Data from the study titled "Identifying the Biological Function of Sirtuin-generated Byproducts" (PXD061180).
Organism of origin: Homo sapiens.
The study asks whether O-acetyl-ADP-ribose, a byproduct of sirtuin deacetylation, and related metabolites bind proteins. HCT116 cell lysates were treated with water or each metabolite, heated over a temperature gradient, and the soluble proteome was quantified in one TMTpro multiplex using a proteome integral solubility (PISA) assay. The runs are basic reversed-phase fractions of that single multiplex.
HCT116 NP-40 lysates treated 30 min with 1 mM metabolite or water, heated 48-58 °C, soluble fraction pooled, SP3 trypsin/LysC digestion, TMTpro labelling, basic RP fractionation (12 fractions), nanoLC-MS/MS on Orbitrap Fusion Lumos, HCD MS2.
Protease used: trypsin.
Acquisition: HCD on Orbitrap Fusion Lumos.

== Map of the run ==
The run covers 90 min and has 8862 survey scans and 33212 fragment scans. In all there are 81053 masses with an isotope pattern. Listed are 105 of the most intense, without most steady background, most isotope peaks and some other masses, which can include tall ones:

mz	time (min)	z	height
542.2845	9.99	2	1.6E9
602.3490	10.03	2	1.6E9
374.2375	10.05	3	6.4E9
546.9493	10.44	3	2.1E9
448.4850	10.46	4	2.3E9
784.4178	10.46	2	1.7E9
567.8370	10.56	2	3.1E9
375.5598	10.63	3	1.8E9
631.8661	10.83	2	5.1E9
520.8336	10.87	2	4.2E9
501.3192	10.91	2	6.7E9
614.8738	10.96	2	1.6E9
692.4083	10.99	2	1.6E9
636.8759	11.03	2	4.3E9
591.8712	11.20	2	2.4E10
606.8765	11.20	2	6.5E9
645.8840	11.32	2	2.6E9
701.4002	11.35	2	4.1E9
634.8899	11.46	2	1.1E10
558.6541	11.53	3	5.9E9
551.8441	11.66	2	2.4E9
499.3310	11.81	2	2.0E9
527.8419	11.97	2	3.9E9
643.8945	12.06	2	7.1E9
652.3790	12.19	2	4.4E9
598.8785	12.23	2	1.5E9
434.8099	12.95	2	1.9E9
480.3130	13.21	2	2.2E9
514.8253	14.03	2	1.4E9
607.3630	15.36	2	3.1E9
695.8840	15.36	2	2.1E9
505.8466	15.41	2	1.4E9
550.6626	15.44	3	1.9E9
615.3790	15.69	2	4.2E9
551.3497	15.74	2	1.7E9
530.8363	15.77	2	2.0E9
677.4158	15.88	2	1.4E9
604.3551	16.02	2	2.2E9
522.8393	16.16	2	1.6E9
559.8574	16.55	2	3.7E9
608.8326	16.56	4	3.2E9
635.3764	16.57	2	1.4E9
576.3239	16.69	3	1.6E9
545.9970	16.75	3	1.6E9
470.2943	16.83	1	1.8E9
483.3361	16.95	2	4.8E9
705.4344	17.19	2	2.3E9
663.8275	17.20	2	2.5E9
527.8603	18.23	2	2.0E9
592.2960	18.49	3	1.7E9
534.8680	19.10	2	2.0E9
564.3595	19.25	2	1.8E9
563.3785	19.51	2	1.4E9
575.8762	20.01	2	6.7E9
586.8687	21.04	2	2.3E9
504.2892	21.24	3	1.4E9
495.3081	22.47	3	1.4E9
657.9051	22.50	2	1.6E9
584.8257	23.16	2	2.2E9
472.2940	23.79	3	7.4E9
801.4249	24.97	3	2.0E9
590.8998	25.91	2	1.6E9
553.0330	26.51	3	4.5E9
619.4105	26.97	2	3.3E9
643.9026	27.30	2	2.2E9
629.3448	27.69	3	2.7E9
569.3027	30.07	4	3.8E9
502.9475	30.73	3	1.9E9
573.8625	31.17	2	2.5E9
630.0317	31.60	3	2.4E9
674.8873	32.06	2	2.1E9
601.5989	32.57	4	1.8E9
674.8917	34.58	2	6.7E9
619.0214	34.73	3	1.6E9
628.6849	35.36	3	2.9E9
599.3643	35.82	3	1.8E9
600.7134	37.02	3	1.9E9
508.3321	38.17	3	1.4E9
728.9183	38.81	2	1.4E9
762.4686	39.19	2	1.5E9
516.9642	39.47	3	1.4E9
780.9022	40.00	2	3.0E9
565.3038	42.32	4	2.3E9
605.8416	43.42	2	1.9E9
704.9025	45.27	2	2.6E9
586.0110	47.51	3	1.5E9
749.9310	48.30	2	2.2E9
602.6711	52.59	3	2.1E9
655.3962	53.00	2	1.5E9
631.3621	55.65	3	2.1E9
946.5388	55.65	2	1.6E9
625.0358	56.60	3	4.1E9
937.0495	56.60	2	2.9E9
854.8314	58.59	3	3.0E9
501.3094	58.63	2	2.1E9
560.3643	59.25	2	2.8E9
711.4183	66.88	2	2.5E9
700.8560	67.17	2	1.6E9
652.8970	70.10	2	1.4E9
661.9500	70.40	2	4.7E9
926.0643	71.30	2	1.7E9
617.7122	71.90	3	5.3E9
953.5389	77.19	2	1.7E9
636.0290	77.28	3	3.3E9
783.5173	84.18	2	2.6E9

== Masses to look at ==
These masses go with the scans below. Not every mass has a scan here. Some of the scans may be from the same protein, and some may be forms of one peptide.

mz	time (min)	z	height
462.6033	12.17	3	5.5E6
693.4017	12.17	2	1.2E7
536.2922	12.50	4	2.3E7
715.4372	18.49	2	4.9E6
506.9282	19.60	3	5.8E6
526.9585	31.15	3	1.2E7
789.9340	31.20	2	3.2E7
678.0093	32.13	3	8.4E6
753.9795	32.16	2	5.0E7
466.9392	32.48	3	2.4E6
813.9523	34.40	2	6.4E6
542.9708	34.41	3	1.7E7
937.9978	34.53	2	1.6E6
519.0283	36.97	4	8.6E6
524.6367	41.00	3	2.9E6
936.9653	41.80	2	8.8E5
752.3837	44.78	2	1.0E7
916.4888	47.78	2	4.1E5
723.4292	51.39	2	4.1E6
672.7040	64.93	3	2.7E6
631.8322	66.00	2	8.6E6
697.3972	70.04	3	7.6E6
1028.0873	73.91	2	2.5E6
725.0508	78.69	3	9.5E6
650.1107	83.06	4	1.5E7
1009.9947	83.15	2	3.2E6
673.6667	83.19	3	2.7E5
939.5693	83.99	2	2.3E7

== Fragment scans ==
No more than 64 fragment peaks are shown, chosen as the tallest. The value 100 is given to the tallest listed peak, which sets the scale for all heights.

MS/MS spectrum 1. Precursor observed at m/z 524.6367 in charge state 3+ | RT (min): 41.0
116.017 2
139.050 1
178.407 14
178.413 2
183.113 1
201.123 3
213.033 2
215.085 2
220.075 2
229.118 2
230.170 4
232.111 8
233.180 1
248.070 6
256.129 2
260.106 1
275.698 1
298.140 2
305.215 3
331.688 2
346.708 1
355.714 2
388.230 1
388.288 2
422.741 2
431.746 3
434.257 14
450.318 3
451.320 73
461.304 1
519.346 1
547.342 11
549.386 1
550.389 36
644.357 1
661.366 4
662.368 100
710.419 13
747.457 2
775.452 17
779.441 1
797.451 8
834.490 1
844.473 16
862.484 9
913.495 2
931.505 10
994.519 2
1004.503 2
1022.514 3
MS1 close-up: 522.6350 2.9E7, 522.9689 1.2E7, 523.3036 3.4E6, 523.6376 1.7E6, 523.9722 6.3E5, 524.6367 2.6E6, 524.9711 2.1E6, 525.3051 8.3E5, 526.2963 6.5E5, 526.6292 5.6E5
Interpreted peaks: 451.320 = y1 +K(tmtpro), 550.389 = y2 +V, 275.698 = y2^2, 710.419 = y3 +C(cam), 355.714 = y3^2, 797.451 = y4 +S, 434.257 = b1 +(tmtpro)-E, 547.342 = b2 +I, 662.368 = b3 +D, 775.452 = b4 +I, 862.484 = b5 +S, 1022.514 = b6 +C(cam), 779.441 = y4-H2O, 644.357 = b3-H2O, 844.473 = b5-H2O, 1004.503 = b6-H2O, 519.346 = a2, 747.457 = a4, 834.490 = a5, 994.519 = a6, 183.113 = internal-IS-H2O, 201.123 = internal-IS, 220.075 = internal-SC(cam)-CO, 229.118 = internal-ID, 232.111 = internal-C(cam)V-CO, 248.070 = internal-SC(cam), 260.106 = internal-C(cam)V, 305.215 = tag ion
ID: (tmtpro)-EIDISC(cam)VK(tmtpro)
Match confidence: near certain, 99%
Close rivals: none

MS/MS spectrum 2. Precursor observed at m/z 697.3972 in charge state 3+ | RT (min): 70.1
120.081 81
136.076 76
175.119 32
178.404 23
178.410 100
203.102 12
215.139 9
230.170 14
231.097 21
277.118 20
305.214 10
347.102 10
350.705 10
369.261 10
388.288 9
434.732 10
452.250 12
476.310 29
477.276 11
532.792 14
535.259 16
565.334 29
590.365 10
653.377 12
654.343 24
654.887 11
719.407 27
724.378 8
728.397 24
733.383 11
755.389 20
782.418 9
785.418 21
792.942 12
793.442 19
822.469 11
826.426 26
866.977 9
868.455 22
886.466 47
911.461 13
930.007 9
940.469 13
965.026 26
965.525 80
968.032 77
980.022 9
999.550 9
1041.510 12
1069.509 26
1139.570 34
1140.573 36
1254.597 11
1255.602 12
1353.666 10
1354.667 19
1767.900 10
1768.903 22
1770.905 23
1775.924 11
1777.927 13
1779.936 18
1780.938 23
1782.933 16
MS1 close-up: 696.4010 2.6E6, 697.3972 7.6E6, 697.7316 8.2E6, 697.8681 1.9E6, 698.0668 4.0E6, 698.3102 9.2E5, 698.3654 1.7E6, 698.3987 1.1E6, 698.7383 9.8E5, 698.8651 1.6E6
Interpreted peaks: 175.119 = y1 +R, 653.377 = y5, 782.418 = y6 +E, 911.461 = y7 +E, 1139.570 = y9 +VE, 1254.597 = y10 +D, 1353.666 = y11 +V, 369.261 = b1^2 +(tmtpro)-K(tmtpro), 476.310 = b3^2 +VD, 590.365 = b5^2 +VE, 654.887 = b6^2 +E, 719.407 = b7^2 +E, 792.942 = b8^2 +F, 120.081 = F immonium, 305.214 = tag ion, 793.442 = b8^2 M+1, 1140.573 = y9 M+1, 1255.602 = y10 M+1
ID: (tmtpro)-K(tmtpro)VDVEEEFFALR
Match confidence: near certain, 99%
Close rivals: none

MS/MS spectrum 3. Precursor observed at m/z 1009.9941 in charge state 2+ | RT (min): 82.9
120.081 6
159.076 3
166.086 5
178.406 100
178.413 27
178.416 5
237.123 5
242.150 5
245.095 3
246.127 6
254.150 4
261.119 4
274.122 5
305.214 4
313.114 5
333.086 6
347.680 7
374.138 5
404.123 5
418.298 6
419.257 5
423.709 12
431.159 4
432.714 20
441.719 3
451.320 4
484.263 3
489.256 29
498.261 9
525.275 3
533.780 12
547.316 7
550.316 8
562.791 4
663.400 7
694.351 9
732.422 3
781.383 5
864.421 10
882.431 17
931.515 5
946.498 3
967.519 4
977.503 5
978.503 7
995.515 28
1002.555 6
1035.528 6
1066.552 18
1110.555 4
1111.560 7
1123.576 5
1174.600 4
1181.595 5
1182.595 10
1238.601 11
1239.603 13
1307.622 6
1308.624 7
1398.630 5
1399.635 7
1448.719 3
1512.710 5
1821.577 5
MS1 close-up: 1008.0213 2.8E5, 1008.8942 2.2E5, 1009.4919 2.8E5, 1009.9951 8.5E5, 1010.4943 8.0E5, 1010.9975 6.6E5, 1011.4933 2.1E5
Interpreted peaks: 166.086 = y1 +F, 237.123 = y2 +A, 419.257 = b1 +(tmtpro)-N, 547.316 = b2 +Q, 694.351 = b3 +M(ox), 781.383 = b4 +S, 882.431 = b5 +T, 995.515 = b6 +I, 1066.552 = b7 +A, 1123.576 = b8 +G, 1238.601 = b9 +D, 1398.630 = b10 +C(cam), 1307.622 = y13-H2O, 864.421 = b5-H2O, 931.515 = b6-CH4SO, 977.503 = b6-H2O, 1002.555 = b7-CH4SO, 1174.600 = b9-CH4SO, 967.519 = a6, 242.150 = internal-IAG, 333.086 = internal-GDC(cam), 404.123 = internal-AGDC(cam), 120.081 = F immonium, 305.214 = tag ion, 1239.603 = b9 M+1, 1308.624 = y13-H2O M+1, 1399.635 = b10 M+1
ID: (tmtpro)-NQM(ox)STIAGDC(cam)LLSAAF
Match confidence: near certain, 99%
Close rivals: none

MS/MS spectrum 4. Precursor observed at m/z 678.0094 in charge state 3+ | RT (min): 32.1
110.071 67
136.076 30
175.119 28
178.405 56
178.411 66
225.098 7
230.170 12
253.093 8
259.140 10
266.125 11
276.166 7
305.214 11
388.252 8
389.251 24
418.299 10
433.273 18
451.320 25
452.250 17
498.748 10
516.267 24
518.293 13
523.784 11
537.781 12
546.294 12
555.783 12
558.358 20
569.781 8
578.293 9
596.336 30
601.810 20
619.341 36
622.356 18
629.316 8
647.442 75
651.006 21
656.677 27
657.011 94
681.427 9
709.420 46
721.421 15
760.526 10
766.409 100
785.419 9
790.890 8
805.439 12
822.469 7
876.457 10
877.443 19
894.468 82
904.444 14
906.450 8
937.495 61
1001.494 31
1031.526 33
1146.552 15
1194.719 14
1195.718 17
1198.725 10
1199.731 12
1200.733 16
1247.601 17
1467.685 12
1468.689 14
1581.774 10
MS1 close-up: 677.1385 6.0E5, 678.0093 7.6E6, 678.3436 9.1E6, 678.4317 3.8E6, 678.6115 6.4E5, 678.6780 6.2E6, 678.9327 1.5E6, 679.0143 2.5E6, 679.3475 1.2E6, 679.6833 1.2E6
Interpreted peaks: 175.119 = y1 +R, 276.166 = y2 +T, 389.251 = y3 +L, 518.293 = y4 +E, 619.341 = y5 +T, 766.409 = y6 +F, 894.468 = y7 +Q, 1031.526 = y8 +H, 516.267 = y8^2, 1146.552 = y9 +D, 1247.601 = y10 +T, 1467.685 = y12 +GY, 790.890 = y13^2 +L, 452.250 = b1 +(tmtpro)-M(ox), 622.356 = b3 +LG, 785.419 = b4 +Y, 1001.494 = b6 +TD, 569.781 = b7^2 +H, 259.140 = y2-NH3, 876.457 = y7-H2O, 877.443 = y7-NH3, 558.358 = b3-CH4SO, 721.421 = b4-CH4SO, 822.469 = b5-CH4SO, 937.495 = b6-CH4SO, 656.677 = p-CH4SO^3, 225.098 = internal-DH-CO, 253.093 = internal-DH, 266.125 = internal-HQ, 110.071 = H immonium, 136.076 = Y immonium, 305.214 = tag ion, 1468.689 = y12 M+1
ID: (tmtpro)-M(ox)LGYTDHQFTELTR
Match confidence: near certain, 99%
Close rivals: none

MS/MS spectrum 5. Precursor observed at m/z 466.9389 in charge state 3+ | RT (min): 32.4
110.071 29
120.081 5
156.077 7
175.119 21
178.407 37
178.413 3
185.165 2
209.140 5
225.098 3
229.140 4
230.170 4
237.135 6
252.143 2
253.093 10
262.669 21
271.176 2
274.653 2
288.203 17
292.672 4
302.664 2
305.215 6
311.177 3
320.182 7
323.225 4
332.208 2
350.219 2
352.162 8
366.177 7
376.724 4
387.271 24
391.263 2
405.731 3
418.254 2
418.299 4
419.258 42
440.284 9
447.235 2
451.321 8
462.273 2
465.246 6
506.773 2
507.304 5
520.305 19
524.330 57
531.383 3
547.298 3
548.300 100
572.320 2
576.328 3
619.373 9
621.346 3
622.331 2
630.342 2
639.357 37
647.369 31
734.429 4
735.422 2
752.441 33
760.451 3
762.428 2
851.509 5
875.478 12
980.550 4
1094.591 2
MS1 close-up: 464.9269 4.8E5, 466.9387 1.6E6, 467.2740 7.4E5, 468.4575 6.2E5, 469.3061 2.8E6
Interpreted peaks: 175.119 = y1 +R, 288.203 = y2 +L, 387.271 = y3 +V, 524.330 = y4 +H, 262.669 = y4^2, 639.357 = y5 +D, 320.182 = y5^2, 752.441 = y6 +L, 376.724 = y6^2, 851.509 = y7 +V, 980.550 = y8 +E, 419.258 = b1 +(tmtpro)-N, 548.300 = b2 +E, 647.369 = b3 +V, 760.451 = b4 +L, 875.478 = b5 +D, 506.773 = b6^2 +H, 271.176 = y2-NH3, 507.304 = y4-NH3, 621.346 = y5-H2O, 622.331 = y5-NH3, 311.177 = y5-H2O^2, 734.429 = y6-H2O, 735.422 = y6-NH3, 630.342 = b3-NH3, 547.298 = b7-H2O^2, 391.263 = a1, 520.305 = a2, 619.373 = a3, 209.140 = internal-HV-CO, 225.098 = internal-DH-CO, 237.135 = internal-HV, 253.093 = internal-DH, 350.219 = internal-HVL, 352.162 = internal-DHV, 366.177 = internal-LDH, 465.246 = internal-VLDH, 110.071 = H immonium, 305.215 = tag ion
ID: (tmtpro)-NEVLDHVLR
Match confidence: near certain, 99%
Close rivals: none

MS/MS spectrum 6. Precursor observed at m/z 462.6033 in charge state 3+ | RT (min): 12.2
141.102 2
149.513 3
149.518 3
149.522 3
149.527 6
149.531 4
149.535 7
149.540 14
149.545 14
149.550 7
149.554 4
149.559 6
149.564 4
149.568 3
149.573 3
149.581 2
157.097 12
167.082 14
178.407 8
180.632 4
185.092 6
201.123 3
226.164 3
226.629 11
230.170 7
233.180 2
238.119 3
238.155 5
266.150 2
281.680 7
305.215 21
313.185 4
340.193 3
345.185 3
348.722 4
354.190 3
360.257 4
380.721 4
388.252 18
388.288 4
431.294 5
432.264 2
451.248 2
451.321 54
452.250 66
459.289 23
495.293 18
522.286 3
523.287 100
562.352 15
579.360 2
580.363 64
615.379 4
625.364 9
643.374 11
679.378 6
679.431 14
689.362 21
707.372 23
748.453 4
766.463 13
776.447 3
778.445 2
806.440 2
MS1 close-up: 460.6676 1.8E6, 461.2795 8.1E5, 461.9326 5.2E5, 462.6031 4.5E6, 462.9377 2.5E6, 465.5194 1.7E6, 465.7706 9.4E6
Interpreted peaks: 451.321 = y1 +K(tmtpro), 226.164 = y1^2, 580.363 = y2 +E, 679.431 = y3 +V, 766.463 = y4 +S, 432.264 = y5^2 +P, 452.250 = b1 +(tmtpro)-M(ox), 523.287 = b2 +A, 707.372 = b4 +PS, 806.440 = b5 +V, 562.352 = y2-H2O, 281.680 = y2-H2O^2, 748.453 = y4-H2O, 459.289 = b2-CH4SO, 643.374 = b4-CH4SO, 689.362 = b4-H2O, 495.293 = a2, 679.378 = a4, 778.445 = a5, 157.097 = internal-PS-CO, 167.082 = internal-PS-H2O, 185.092 = internal-PS, 305.215 = tag ion
ID: (tmtpro)-M(ox)APSVEK(tmtpro)
Match confidence: near certain, 99%
Close rivals: none

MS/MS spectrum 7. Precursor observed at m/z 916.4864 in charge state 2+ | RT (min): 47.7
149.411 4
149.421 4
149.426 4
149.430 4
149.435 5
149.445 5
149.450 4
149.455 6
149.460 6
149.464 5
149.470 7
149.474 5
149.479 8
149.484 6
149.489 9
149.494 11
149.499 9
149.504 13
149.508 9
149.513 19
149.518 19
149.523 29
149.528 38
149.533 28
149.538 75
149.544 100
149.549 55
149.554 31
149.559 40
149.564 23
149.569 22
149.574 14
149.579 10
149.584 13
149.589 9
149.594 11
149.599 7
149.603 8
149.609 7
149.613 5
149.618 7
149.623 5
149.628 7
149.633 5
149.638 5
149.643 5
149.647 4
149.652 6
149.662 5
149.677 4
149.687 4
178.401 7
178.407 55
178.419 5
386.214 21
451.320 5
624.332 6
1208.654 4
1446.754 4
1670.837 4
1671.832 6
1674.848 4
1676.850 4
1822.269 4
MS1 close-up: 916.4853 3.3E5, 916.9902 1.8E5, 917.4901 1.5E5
Interpreted peaks: 386.214 = y3 +PNR, 1446.754 = b11
ID: (tmtpro)-QNLAEMGLAVDPNR
Match confidence: toss-up, 60%
Close rivals: something unlisted, toss-up, 40%

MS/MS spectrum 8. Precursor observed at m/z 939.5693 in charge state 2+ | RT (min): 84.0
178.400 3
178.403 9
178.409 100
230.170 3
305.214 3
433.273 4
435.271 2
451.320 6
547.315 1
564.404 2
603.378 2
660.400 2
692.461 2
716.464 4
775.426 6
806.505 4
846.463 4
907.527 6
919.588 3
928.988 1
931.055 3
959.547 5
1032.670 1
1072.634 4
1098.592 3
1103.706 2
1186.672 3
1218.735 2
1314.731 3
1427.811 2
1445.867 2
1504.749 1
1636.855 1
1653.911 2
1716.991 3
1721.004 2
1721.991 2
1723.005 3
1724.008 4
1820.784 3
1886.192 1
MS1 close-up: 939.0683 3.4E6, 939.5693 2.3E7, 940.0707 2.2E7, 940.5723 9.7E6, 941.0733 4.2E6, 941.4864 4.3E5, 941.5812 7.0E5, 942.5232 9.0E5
Interpreted peaks: 451.320 = y1 +K(tmtpro), 564.404 = y2 +L, 692.461 = y3 +Q, 806.505 = y4 +N, 919.588 = y5 +L, 1032.670 = y6 +L, 1103.706 = y7 +A, 1218.735 = y8 +D, 1445.867 = y10 +NL, 433.273 = b1 +(tmtpro)-Q, 547.315 = b2 +N, 660.400 = b3 +L, 775.426 = b4 +D, 846.463 = b5 +A, 959.547 = b6 +L, 1072.634 = b7 +L, 1186.672 = b8 +N, 1314.731 = b9 +Q, 1427.811 = b10 +L, 931.055 = p-NH3^2, 305.214 = tag ion
ID: (tmtpro)-QNLDALLNQLK(tmtpro)
Match confidence: near certain, 99%
Close rivals: none

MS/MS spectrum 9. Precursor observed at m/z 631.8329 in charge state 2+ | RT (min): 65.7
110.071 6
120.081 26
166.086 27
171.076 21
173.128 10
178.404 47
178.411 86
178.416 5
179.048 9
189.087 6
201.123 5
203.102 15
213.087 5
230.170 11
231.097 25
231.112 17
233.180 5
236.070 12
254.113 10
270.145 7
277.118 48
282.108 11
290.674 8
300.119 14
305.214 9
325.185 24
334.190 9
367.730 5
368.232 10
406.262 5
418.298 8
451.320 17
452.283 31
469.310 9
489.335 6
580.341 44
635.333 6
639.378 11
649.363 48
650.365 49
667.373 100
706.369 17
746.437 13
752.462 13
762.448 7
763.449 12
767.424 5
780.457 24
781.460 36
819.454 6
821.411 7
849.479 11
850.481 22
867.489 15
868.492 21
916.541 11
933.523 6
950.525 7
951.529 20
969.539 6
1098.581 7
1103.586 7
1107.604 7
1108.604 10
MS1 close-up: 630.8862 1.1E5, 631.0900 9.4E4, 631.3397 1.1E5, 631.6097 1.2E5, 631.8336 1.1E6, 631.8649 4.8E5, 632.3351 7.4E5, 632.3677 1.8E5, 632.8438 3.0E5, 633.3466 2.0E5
Interpreted peaks: 166.086 = y1 +F, 452.283 = b1 +(tmtpro)-F, 580.341 = b2 +Q, 667.373 = b3 +S, 780.457 = b4 +I, 867.489 = b5 +S, 277.118 = y2-H2O, 649.363 = b3-H2O, 762.448 = b4-H2O, 849.479 = b5-H2O, 950.525 = b6-H2O, 639.378 = a3, 752.462 = a4, 120.081 = F immonium, 305.214 = tag ion
ID: (tmtpro)-FQSISTEF
Match confidence: near certain, 99%
Close rivals: none

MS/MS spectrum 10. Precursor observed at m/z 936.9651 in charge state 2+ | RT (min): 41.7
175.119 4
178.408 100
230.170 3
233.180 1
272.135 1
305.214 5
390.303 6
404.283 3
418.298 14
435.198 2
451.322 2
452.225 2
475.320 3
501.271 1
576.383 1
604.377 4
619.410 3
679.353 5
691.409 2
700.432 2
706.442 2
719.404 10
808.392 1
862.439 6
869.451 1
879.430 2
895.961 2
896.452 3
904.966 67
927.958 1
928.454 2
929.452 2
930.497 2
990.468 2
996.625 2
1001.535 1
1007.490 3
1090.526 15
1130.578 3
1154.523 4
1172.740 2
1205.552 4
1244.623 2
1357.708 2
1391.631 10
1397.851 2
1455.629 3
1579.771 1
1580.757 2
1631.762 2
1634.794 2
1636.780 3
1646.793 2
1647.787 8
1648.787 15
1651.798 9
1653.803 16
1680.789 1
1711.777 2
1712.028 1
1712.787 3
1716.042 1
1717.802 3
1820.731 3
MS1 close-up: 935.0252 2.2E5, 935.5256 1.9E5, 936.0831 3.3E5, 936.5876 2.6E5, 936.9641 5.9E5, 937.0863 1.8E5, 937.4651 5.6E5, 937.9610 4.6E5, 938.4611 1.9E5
Interpreted peaks: 175.119 = y1 +R, 452.225 = y3 +YN, 679.353 = y5 +NI, 808.392 = y6 +E, 879.430 = y7 +A, 1007.490 = y8 +Q, 1154.523 = y9 +M(ox), 1455.629 = y11 +WD, 418.298 = b1 +(tmtpro)-L, 604.377 = b2 +W, 719.404 = b3 +D, 272.135 = y2-NH3, 435.198 = y3-NH3, 990.468 = y8-NH3, 1090.526 = y9-CH4SO, 1205.552 = y10-CH4SO, 1391.631 = y11-CH4SO, 930.497 = b5-CH4SO, 1001.535 = b6-CH4SO, 1130.578 = b7-CH4SO, 1244.623 = b8-CH4SO, 1357.708 = b9-CH4SO, 1680.789 = b11-H2O, 390.303 = a1, 576.383 = a2, 691.409 = a3, 904.966 = p-CH4SO^2, 927.958 = p-H2O^2, 928.454 = p-NH3^2, 305.214 = tag ion
ID: (tmtpro)-LWDM(ox)QAENIYNR
Match confidence: near certain, 99%
Close rivals: none

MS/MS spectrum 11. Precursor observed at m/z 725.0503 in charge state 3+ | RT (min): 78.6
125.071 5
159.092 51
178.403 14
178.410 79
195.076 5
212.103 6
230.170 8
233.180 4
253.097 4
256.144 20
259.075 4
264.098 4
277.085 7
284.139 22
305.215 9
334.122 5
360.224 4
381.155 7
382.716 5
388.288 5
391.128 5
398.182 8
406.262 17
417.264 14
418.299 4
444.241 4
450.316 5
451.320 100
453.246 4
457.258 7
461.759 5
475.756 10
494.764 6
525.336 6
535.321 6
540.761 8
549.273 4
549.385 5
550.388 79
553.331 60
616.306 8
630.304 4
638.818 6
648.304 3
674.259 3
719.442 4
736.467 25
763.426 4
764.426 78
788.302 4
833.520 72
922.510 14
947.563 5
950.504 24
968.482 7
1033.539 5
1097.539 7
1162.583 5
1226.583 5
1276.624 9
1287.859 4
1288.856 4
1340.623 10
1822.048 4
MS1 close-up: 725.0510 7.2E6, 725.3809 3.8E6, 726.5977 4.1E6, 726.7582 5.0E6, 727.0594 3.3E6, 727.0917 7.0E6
Interpreted peaks: 451.320 = y1 +K(tmtpro), 550.388 = y2 +V, 736.467 = y3 +W, 833.520 = y4 +P, 417.264 = y4^2, 947.563 = y5 +N, 406.262 = b1 +(tmtpro)-T, 553.331 = b2 +F, 764.426 = b4 +PN, 950.504 = b5 +W, 1097.539 = b6 +M(ox), 1226.583 = b7 +E, 1340.623 = b8 +N, 719.442 = y3-NH3, 360.224 = y3-NH3^2, 535.321 = b2-H2O, 1033.539 = b6-CH4SO, 1162.583 = b7-CH4SO, 1276.624 = b8-CH4SO, 525.336 = a2, 922.510 = a5, 212.103 = internal-PN, 256.144 = internal-PW-CO, 259.075 = internal-M(ox)E-H2O, 277.085 = internal-M(ox)E, 284.139 = internal-PW, 334.122 = internal-WM(ox), 391.128 = internal-M(ox)EN, 398.182 = internal-PNW, 674.259 = internal-PNWM(ox)E, 788.302 = internal-PNWM(ox)EN, 159.092 = W immonium, 305.215 = tag ion
ID: (tmtpro)-TFPNWM(ox)ENPWVK(tmtpro)
Match confidence: near certain, 99%
Close rivals: none

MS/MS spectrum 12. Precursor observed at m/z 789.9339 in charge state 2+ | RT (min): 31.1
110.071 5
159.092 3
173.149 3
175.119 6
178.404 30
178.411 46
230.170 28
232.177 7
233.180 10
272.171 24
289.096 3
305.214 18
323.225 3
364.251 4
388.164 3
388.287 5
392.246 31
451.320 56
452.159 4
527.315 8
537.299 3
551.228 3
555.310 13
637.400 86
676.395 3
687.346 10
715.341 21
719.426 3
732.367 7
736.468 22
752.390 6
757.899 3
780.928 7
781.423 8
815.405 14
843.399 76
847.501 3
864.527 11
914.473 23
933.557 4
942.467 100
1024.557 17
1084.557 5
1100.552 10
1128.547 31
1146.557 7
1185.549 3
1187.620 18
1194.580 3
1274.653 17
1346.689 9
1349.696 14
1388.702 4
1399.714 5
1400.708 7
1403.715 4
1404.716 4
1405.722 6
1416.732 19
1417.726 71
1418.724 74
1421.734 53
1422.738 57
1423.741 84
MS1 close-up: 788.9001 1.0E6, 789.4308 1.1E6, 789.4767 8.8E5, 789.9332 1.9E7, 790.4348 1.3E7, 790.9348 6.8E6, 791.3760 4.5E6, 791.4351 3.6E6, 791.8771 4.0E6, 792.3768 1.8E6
Interpreted peaks: 451.320 = y1 +K(tmtpro), 637.400 = y2 +W, 736.468 = y3 +V, 864.527 = y4 +Q, 1024.557 = y5 +C(cam), 1187.620 = y6 +Y, 392.246 = b1 +(tmtpro)-S, 555.310 = b2 +Y, 715.341 = b3 +C(cam), 843.399 = b4 +Q, 942.467 = b5 +V, 1128.547 = b6 +W, 847.501 = y4-NH3, 537.299 = b2-H2O, 364.251 = a1, 527.315 = a2, 687.346 = a3, 815.405 = a4, 914.473 = a5, 1100.552 = a6, 780.928 = p-H2O^2, 781.423 = p-NH3^2, 289.096 = internal-C(cam)Q, 388.164 = internal-C(cam)QV, 452.159 = internal-YC(cam)Q, 551.228 = internal-YC(cam)QV, 159.092 = W immonium, 305.214 = tag ion
ID: (tmtpro)-SYC(cam)QVWK(tmtpro)
Match confidence: near certain, 99%
Close rivals: none

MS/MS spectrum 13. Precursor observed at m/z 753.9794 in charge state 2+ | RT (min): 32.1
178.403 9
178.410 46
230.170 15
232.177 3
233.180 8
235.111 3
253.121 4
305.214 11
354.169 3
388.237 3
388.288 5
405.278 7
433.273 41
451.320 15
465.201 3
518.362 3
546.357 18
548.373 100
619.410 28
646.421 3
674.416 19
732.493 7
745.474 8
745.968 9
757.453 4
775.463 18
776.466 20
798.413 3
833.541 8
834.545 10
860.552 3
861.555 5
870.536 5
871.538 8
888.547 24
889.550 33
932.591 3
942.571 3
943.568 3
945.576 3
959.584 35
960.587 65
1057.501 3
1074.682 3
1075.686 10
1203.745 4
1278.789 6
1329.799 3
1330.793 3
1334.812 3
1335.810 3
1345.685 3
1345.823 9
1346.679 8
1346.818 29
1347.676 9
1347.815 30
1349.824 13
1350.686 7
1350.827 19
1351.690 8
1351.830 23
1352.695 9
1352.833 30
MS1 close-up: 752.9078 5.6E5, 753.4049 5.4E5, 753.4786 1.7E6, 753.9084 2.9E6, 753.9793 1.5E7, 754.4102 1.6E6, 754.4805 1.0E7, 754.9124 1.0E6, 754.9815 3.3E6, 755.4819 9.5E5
Interpreted peaks: 451.320 = y1 +K(tmtpro), 548.373 = y2 +P, 619.410 = y3 +A, 732.493 = y4 +L, 833.541 = y5 +T, 1074.682 = y7 +LQ, 433.273 = b1 +(tmtpro)-Q, 546.357 = b2 +L, 674.416 = b3 +Q, 775.463 = b4 +T, 888.547 = b5 +L, 959.584 = b6 +A, 757.453 = b4-H2O, 870.536 = b5-H2O, 405.278 = a1, 518.362 = a2, 646.421 = a3, 860.552 = a5, 305.214 = tag ion
ID: (tmtpro)-QLQTLAPK(tmtpro)
Match confidence: near certain, 99%
Close rivals: none

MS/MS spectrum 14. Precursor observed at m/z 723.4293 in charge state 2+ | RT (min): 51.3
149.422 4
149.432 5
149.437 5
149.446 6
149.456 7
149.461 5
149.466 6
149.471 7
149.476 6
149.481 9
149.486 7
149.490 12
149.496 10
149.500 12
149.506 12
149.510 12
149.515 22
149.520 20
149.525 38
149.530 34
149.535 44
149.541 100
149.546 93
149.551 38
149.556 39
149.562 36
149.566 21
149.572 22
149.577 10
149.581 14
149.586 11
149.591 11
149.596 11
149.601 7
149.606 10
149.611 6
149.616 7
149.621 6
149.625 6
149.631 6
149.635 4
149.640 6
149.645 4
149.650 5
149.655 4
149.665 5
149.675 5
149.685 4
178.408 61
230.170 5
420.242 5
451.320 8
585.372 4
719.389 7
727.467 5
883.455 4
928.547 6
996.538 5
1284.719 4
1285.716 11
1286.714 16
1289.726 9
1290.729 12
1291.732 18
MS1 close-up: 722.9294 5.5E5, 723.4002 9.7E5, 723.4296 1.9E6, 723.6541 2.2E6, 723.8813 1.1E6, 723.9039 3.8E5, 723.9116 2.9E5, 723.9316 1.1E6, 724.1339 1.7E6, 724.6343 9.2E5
Interpreted peaks: 451.320 = y1 +K(tmtpro), 727.467 = y3 +YL, 420.242 = b1 +(tmtpro)-D, 719.389 = b4 +ALD
ID: (tmtpro)-DALDYLK(tmtpro)
Match confidence: likely, 80%
Close rivals: something unlisted, long shot, 20%

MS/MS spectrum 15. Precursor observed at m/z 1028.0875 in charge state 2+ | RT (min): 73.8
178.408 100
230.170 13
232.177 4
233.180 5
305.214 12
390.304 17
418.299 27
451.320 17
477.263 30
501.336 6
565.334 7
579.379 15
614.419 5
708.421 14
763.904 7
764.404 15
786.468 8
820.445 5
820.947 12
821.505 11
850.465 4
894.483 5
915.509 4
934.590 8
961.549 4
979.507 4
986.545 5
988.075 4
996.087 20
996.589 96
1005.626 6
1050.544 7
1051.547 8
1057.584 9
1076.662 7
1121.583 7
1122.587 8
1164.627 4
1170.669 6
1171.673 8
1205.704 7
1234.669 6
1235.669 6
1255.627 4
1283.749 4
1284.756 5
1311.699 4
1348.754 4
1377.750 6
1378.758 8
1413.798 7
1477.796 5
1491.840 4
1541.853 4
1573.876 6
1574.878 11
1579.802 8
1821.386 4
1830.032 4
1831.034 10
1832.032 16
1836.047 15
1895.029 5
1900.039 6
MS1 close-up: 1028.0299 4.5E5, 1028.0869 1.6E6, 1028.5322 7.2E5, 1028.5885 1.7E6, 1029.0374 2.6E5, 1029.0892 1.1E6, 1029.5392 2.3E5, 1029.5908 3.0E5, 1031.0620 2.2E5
Interpreted peaks: 451.320 = y1 +K(tmtpro), 579.379 = y2 +Q, 708.421 = y3 +E, 821.505 = y4 +L, 934.590 = y5 +L, 1005.626 = y6 +A, 1076.662 = y7 +A, 1205.704 = y8 +E, 1377.750 = y10 +GD, 418.299 = b1 +(tmtpro)-I, 565.334 = b2 +M(ox), 850.465 = b5 +LGD, 979.507 = b6 +E, 1050.544 = b7 +A, 1121.583 = b8 +A, 1234.669 = b9 +L, 1573.876 = y12-CH4SO, 501.336 = b2-CH4SO, 614.419 = b3-CH4SO, 786.468 = b5-CH4SO, 915.509 = b6-CH4SO, 986.545 = b7-CH4SO, 1057.584 = b8-CH4SO, 1170.669 = b9-CH4SO, 1283.749 = b10-CH4SO, 390.304 = a1, 996.087 = p-CH4SO^2, 305.214 = tag ion, 1051.547 = b7 M+1, 1122.587 = b8 M+1, 1171.673 = b9-CH4SO M+1, 1235.669 = b9 M+1, 1284.756 = b10-CH4SO M+1, 1378.758 = y10 M+1, 1574.878 = y12-CH4SO M+1
ID: (tmtpro)-IM(ox)LGDEAALLEQK(tmtpro)
Match confidence: near certain, 99%
Close rivals: none

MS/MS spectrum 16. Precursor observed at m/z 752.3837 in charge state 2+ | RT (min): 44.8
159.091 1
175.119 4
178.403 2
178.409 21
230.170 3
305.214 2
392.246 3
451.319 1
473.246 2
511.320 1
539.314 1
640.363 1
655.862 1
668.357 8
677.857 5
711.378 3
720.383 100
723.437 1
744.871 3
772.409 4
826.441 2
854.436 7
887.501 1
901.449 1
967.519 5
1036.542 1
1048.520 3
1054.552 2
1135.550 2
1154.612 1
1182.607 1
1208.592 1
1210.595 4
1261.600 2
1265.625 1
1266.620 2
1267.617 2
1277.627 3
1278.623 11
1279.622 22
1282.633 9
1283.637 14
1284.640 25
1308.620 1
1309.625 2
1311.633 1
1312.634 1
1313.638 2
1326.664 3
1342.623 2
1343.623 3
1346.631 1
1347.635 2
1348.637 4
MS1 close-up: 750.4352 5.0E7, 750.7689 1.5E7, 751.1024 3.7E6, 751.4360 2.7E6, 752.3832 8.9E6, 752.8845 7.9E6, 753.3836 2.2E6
Interpreted peaks: 175.119 = y1 +R, 392.246 = b1 +(tmtpro)-S, 539.314 = b2 +F, 668.357 = b3 +E, 854.436 = b4 +W, 967.519 = b5 +L, 1054.552 = b6 +S, 1182.607 = b7 +Q, 473.246 = y4-CH4SO, 772.409 = y6-CH4SO, 901.449 = y7-CH4SO, 1048.520 = y8-CH4SO, 1036.542 = b6-H2O, 1311.633 = b8-H2O, 511.320 = a2, 640.363 = a3, 826.441 = a4, 1154.612 = a7, 720.383 = p-CH4SO^2, 159.091 = W immonium, 305.214 = tag ion, 1312.634 = b8-H2O M+1, 1313.638 = b8-H2O M+2
ID: (tmtpro)-SFEWLSQM(ox)R
Match confidence: very likely, 90%
Close rivals: none

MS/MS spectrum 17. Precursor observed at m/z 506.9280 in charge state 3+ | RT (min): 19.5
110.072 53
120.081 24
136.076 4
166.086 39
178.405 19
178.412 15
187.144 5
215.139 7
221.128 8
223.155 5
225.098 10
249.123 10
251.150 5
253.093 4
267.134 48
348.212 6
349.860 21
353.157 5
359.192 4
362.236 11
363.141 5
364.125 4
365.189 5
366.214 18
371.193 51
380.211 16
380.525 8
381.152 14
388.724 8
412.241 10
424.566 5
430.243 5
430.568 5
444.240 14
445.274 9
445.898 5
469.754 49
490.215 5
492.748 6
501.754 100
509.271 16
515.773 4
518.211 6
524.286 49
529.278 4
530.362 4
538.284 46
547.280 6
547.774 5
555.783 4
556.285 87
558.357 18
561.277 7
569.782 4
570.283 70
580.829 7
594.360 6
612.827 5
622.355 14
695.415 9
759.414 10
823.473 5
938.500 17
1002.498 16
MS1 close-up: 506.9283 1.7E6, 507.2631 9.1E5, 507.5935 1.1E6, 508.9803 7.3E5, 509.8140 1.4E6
Interpreted peaks: 166.086 = y1 +F, 267.134 = y2 +T, 362.236 = b1 +(tmtpro)-G, 509.271 = b2 +M(ox), 622.355 = b3 +L, 759.414 = b4 +H, 444.240 = b5^2 +Q, 1002.498 = b6 +D, 501.754 = b6^2, 570.283 = b7^2 +H, 249.123 = y2-H2O, 445.274 = b2-CH4SO, 558.357 = b3-CH4SO, 695.415 = b4-CH4SO, 823.473 = b5-CH4SO, 938.500 = b6-CH4SO, 492.748 = b6-H2O^2, 561.277 = b7-H2O^2, 594.360 = a3, 187.144 = internal-IT-CO, 215.139 = internal-IT, 223.155 = internal-LH-CO, 225.098 = internal-DH-CO, 251.150 = internal-LH, 253.093 = internal-DH, 381.152 = internal-HQD, 518.211 = internal-HQDH, 110.072 = H immonium, 120.081 = F immonium
ID: (tmtpro)-GM(ox)LHQDHITF
Match confidence: near certain, 99%
Close rivals: none

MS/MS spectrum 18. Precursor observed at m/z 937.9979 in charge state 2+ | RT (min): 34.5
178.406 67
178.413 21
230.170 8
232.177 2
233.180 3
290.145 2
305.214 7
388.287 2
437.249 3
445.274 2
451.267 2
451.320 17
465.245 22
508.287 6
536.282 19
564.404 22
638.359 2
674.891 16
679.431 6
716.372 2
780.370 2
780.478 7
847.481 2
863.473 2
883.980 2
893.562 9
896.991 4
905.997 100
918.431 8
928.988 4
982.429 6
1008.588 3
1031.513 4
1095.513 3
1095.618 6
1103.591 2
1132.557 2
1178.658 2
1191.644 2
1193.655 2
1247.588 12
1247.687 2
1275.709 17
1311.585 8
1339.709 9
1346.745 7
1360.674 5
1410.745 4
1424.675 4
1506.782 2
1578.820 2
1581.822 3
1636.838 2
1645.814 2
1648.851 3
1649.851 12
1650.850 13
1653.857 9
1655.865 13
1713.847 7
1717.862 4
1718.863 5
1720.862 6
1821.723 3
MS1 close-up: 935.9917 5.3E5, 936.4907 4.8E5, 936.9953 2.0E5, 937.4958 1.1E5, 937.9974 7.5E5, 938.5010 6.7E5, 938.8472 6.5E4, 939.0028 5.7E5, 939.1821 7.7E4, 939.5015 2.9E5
Interpreted peaks: 451.320 = y1 +K(tmtpro), 564.404 = y2 +L, 679.431 = y3 +D, 780.478 = y4 +T, 893.562 = y5 +L, 1008.588 = y6 +D, 1095.618 = y7 +S, 1339.709 = y9 +PM(ox), 1410.745 = y10 +A, 465.245 = b1 +(tmtpro)-C(cam), 536.282 = b2 +A, 780.370 = b4 +PM(ox), 982.429 = b6 +SD, 1095.513 = b7 +L, 1311.585 = b9 +TD, 1424.675 = b10 +L, 1178.658 = y8-CH4SO, 1275.709 = y9-CH4SO, 1346.745 = y10-CH4SO, 716.372 = b4-CH4SO, 918.431 = b6-CH4SO, 1031.513 = b7-CH4SO, 1132.557 = b8-CH4SO, 1247.588 = b9-CH4SO, 1360.674 = b10-CH4SO, 437.249 = a1, 508.287 = a2, 905.997 = p-CH4SO^2, 928.988 = p-H2O^2, 305.214 = tag ion
ID: (tmtpro)-C(cam)APM(ox)SDLTDLK(tmtpro)
Match confidence: near certain, 99%
Close rivals: none

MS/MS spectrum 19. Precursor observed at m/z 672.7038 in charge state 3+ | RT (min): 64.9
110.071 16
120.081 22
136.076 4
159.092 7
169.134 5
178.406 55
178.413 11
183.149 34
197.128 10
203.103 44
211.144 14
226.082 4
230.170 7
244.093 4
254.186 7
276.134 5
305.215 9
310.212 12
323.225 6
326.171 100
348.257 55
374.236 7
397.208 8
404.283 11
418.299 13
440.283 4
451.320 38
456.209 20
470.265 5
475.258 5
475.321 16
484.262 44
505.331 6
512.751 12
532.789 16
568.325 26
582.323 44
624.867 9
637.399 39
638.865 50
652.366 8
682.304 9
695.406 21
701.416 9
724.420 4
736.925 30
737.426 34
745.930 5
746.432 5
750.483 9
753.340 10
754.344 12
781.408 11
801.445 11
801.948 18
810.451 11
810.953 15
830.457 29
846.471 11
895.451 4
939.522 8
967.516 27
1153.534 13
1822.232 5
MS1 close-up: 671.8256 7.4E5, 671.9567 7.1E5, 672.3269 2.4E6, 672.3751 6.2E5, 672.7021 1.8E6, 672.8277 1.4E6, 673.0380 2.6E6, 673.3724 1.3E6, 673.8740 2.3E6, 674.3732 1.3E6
Interpreted peaks: 451.320 = y1 +K(tmtpro), 637.399 = y2 +W, 750.483 = y3 +L, 418.299 = b1 +(tmtpro)-L, 505.331 = b2 +S, 652.366 = b3 +M(ox), 781.408 = b4 +E, 895.451 = b5 +N, 1153.534 = b7 +EE, 159.092 = W immonium, 305.215 = tag ion
ID: (tmtpro)-LSM(ox)ENEELLWK(tmtpro)
Match confidence: very likely, 90%
Close rivals: none

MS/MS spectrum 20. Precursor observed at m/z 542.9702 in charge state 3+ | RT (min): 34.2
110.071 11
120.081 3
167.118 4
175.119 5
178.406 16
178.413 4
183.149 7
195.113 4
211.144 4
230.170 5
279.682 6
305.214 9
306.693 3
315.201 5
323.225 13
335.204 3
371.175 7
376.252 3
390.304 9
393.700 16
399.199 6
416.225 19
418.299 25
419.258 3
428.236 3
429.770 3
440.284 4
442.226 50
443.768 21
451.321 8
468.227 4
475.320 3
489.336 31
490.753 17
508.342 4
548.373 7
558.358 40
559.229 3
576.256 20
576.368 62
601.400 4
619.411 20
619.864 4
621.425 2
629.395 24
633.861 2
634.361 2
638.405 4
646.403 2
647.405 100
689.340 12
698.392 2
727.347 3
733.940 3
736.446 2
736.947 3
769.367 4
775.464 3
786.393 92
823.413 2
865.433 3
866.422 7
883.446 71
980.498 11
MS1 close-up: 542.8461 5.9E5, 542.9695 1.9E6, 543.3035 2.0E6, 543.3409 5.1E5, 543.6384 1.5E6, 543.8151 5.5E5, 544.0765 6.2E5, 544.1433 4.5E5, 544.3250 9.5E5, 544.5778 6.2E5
Interpreted peaks: 175.119 = y1 +R, 416.225 = y4 +PSG, 576.256 = y5 +C(cam), 689.340 = y6 +L, 786.393 = y7 +P, 393.700 = y7^2, 883.446 = y8 +P, 442.226 = y8^2, 980.498 = y9 +P, 490.753 = y9^2, 418.299 = b1 +(tmtpro)-L, 489.336 = b2 +A, 576.368 = b3 +S, 647.405 = b4 +A, 399.199 = y4-NH3, 559.229 = y5-NH3, 769.367 = y7-NH3, 865.433 = y8-H2O, 866.422 = y8-NH3, 558.358 = b3-H2O, 629.395 = b4-H2O, 390.304 = a1, 548.373 = a3, 619.411 = a4, 167.118 = internal-PP-CO, 183.149 = internal-PL-CO, 195.113 = internal-PP, 211.144 = internal-PL, 371.175 = internal-PLC(cam), 468.227 = internal-PPLC(cam), 305.214 = tag ion
ID: (tmtpro)-LASAPPPLC(cam)PSGR
Match confidence: near certain, 99%
Close rivals: none

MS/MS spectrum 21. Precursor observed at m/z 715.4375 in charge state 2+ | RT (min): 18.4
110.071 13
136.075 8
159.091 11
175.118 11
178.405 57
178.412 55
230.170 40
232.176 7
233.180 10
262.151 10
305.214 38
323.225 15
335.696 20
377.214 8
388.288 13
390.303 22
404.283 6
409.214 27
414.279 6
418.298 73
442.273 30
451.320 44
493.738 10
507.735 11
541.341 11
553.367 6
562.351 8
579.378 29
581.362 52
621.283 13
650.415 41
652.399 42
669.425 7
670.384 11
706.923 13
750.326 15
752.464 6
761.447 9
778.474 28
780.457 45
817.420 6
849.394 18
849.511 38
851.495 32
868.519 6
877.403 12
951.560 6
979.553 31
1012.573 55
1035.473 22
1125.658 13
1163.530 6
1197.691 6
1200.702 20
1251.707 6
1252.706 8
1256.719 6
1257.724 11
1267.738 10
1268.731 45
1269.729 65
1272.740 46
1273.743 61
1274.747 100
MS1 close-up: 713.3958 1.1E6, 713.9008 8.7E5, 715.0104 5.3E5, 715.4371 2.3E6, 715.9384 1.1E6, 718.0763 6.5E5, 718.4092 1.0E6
Interpreted peaks: 451.320 = y1 +K(tmtpro), 579.378 = y2 +Q, 650.415 = y3 +A, 778.474 = y4 +Q, 849.511 = y5 +A, 1012.573 = y6 +Y, 418.298 = b1 +(tmtpro)-L, 581.362 = b2 +Y, 652.399 = b3 +A, 780.457 = b4 +Q, 851.495 = b5 +A, 979.553 = b6 +Q, 562.351 = y2-NH3, 761.447 = y4-NH3, 390.303 = a1, 553.367 = a2, 752.464 = a4, 951.560 = a6, 706.923 = p-NH3^2, 136.075 = Y immonium, 305.214 = tag ion
ID: (tmtpro)-LYAQAQK(tmtpro)
Match confidence: near certain, 99%
Close rivals: none

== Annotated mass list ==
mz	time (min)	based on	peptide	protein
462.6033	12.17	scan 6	(tmtpro)-M(ox)APSVEK(tmtpro)	DYNC1H1
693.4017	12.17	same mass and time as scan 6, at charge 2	(tmtpro)-M(ox)APSVEK(tmtpro)	DYNC1H1
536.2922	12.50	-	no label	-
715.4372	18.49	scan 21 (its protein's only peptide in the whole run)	(tmtpro)-LYAQAQK(tmtpro)	TJP3 (rests on one peptide)
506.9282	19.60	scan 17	(tmtpro)-GM(ox)LHQDHITF	DYNC1H1
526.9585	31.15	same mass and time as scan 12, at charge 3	(tmtpro)-SYC(cam)QVWK(tmtpro)	PSMG1
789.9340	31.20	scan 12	(tmtpro)-SYC(cam)QVWK(tmtpro)	PSMG1
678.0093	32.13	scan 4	(tmtpro)-M(ox)LGYTDHQFTELTR	CS
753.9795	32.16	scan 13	(tmtpro)-QLQTLAPK(tmtpro)	PLD3
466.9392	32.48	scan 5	(tmtpro)-NEVLDHVLR	DYNC1H1
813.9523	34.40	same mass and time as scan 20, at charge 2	(tmtpro)-LASAPPPLC(cam)PSGR	PLD3
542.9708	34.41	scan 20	(tmtpro)-LASAPPPLC(cam)PSGR	PLD3
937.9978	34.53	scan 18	(tmtpro)-C(cam)APM(ox)SDLTDLK(tmtpro)	MKI67
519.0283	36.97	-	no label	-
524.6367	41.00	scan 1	(tmtpro)-EIDISC(cam)VK(tmtpro)	EPHB2
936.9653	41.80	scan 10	(tmtpro)-LWDM(ox)QAENIYNR	DYNC1H1
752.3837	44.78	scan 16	(tmtpro)-SFEWLSQM(ox)R	DYNC1H1
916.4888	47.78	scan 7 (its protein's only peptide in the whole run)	(tmtpro)-QNLAEMGLAVDPNR (uncertain)	NOP16, if the peptide is right (rests on one peptide)
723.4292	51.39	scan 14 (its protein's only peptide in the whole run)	(tmtpro)-DALDYLK(tmtpro) (uncertain)	RIGI, if the peptide is right (rests on one peptide)
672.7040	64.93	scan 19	(tmtpro)-LSM(ox)ENEELLWK(tmtpro)	MTUS1
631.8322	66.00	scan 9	(tmtpro)-FQSISTEF	DYNC1H1
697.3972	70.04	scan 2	(tmtpro)-K(tmtpro)VDVEEEFFALR	MKI67
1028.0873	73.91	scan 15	(tmtpro)-IM(ox)LGDEAALLEQK(tmtpro)	NUP85
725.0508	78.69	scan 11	(tmtpro)-TFPNWM(ox)ENPWVK(tmtpro)	EPHB2
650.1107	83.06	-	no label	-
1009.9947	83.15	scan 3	(tmtpro)-NQM(ox)STIAGDC(cam)LLSAAF	DYNC1H1
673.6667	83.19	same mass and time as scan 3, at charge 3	(tmtpro)-NQM(ox)STIAGDC(cam)LLSAAF	DYNC1H1
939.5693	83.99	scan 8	(tmtpro)-QNLDALLNQLK(tmtpro)	DYNC1H1

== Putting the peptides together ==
- Scans 1 and 11: 2 peptides of Ephrin type-B receptor 2 (EPHB2, P29323). These scans cover residues 126-137 and 615-622 of its 1055 residues.
- Scans 2 and 18: 2 peptides of Proliferation marker protein Ki-67 (MKI67, P46013). These scans cover residues 958-968 and 1517-1528 of its 3256 residues.
- Scans 3, 5, 6, 8, 9, 10, 16 and 17: 8 peptides of Cytoplasmic dynein 1 heavy chain 1 (DYNC1H1, Q14204). These scans cover residues 178-184, 1060-1071, 1361-1371, 1568-1575, 1835-1843, 2913-2921, 3498-3513 and 3874-3883 of its 4646 residues.
- Scans 13 and 20: 2 peptides of 5'-3' exonuclease PLD3 (PLD3, Q8IV08). These scans cover residues 150-157 and 292-304 of its 490 residues.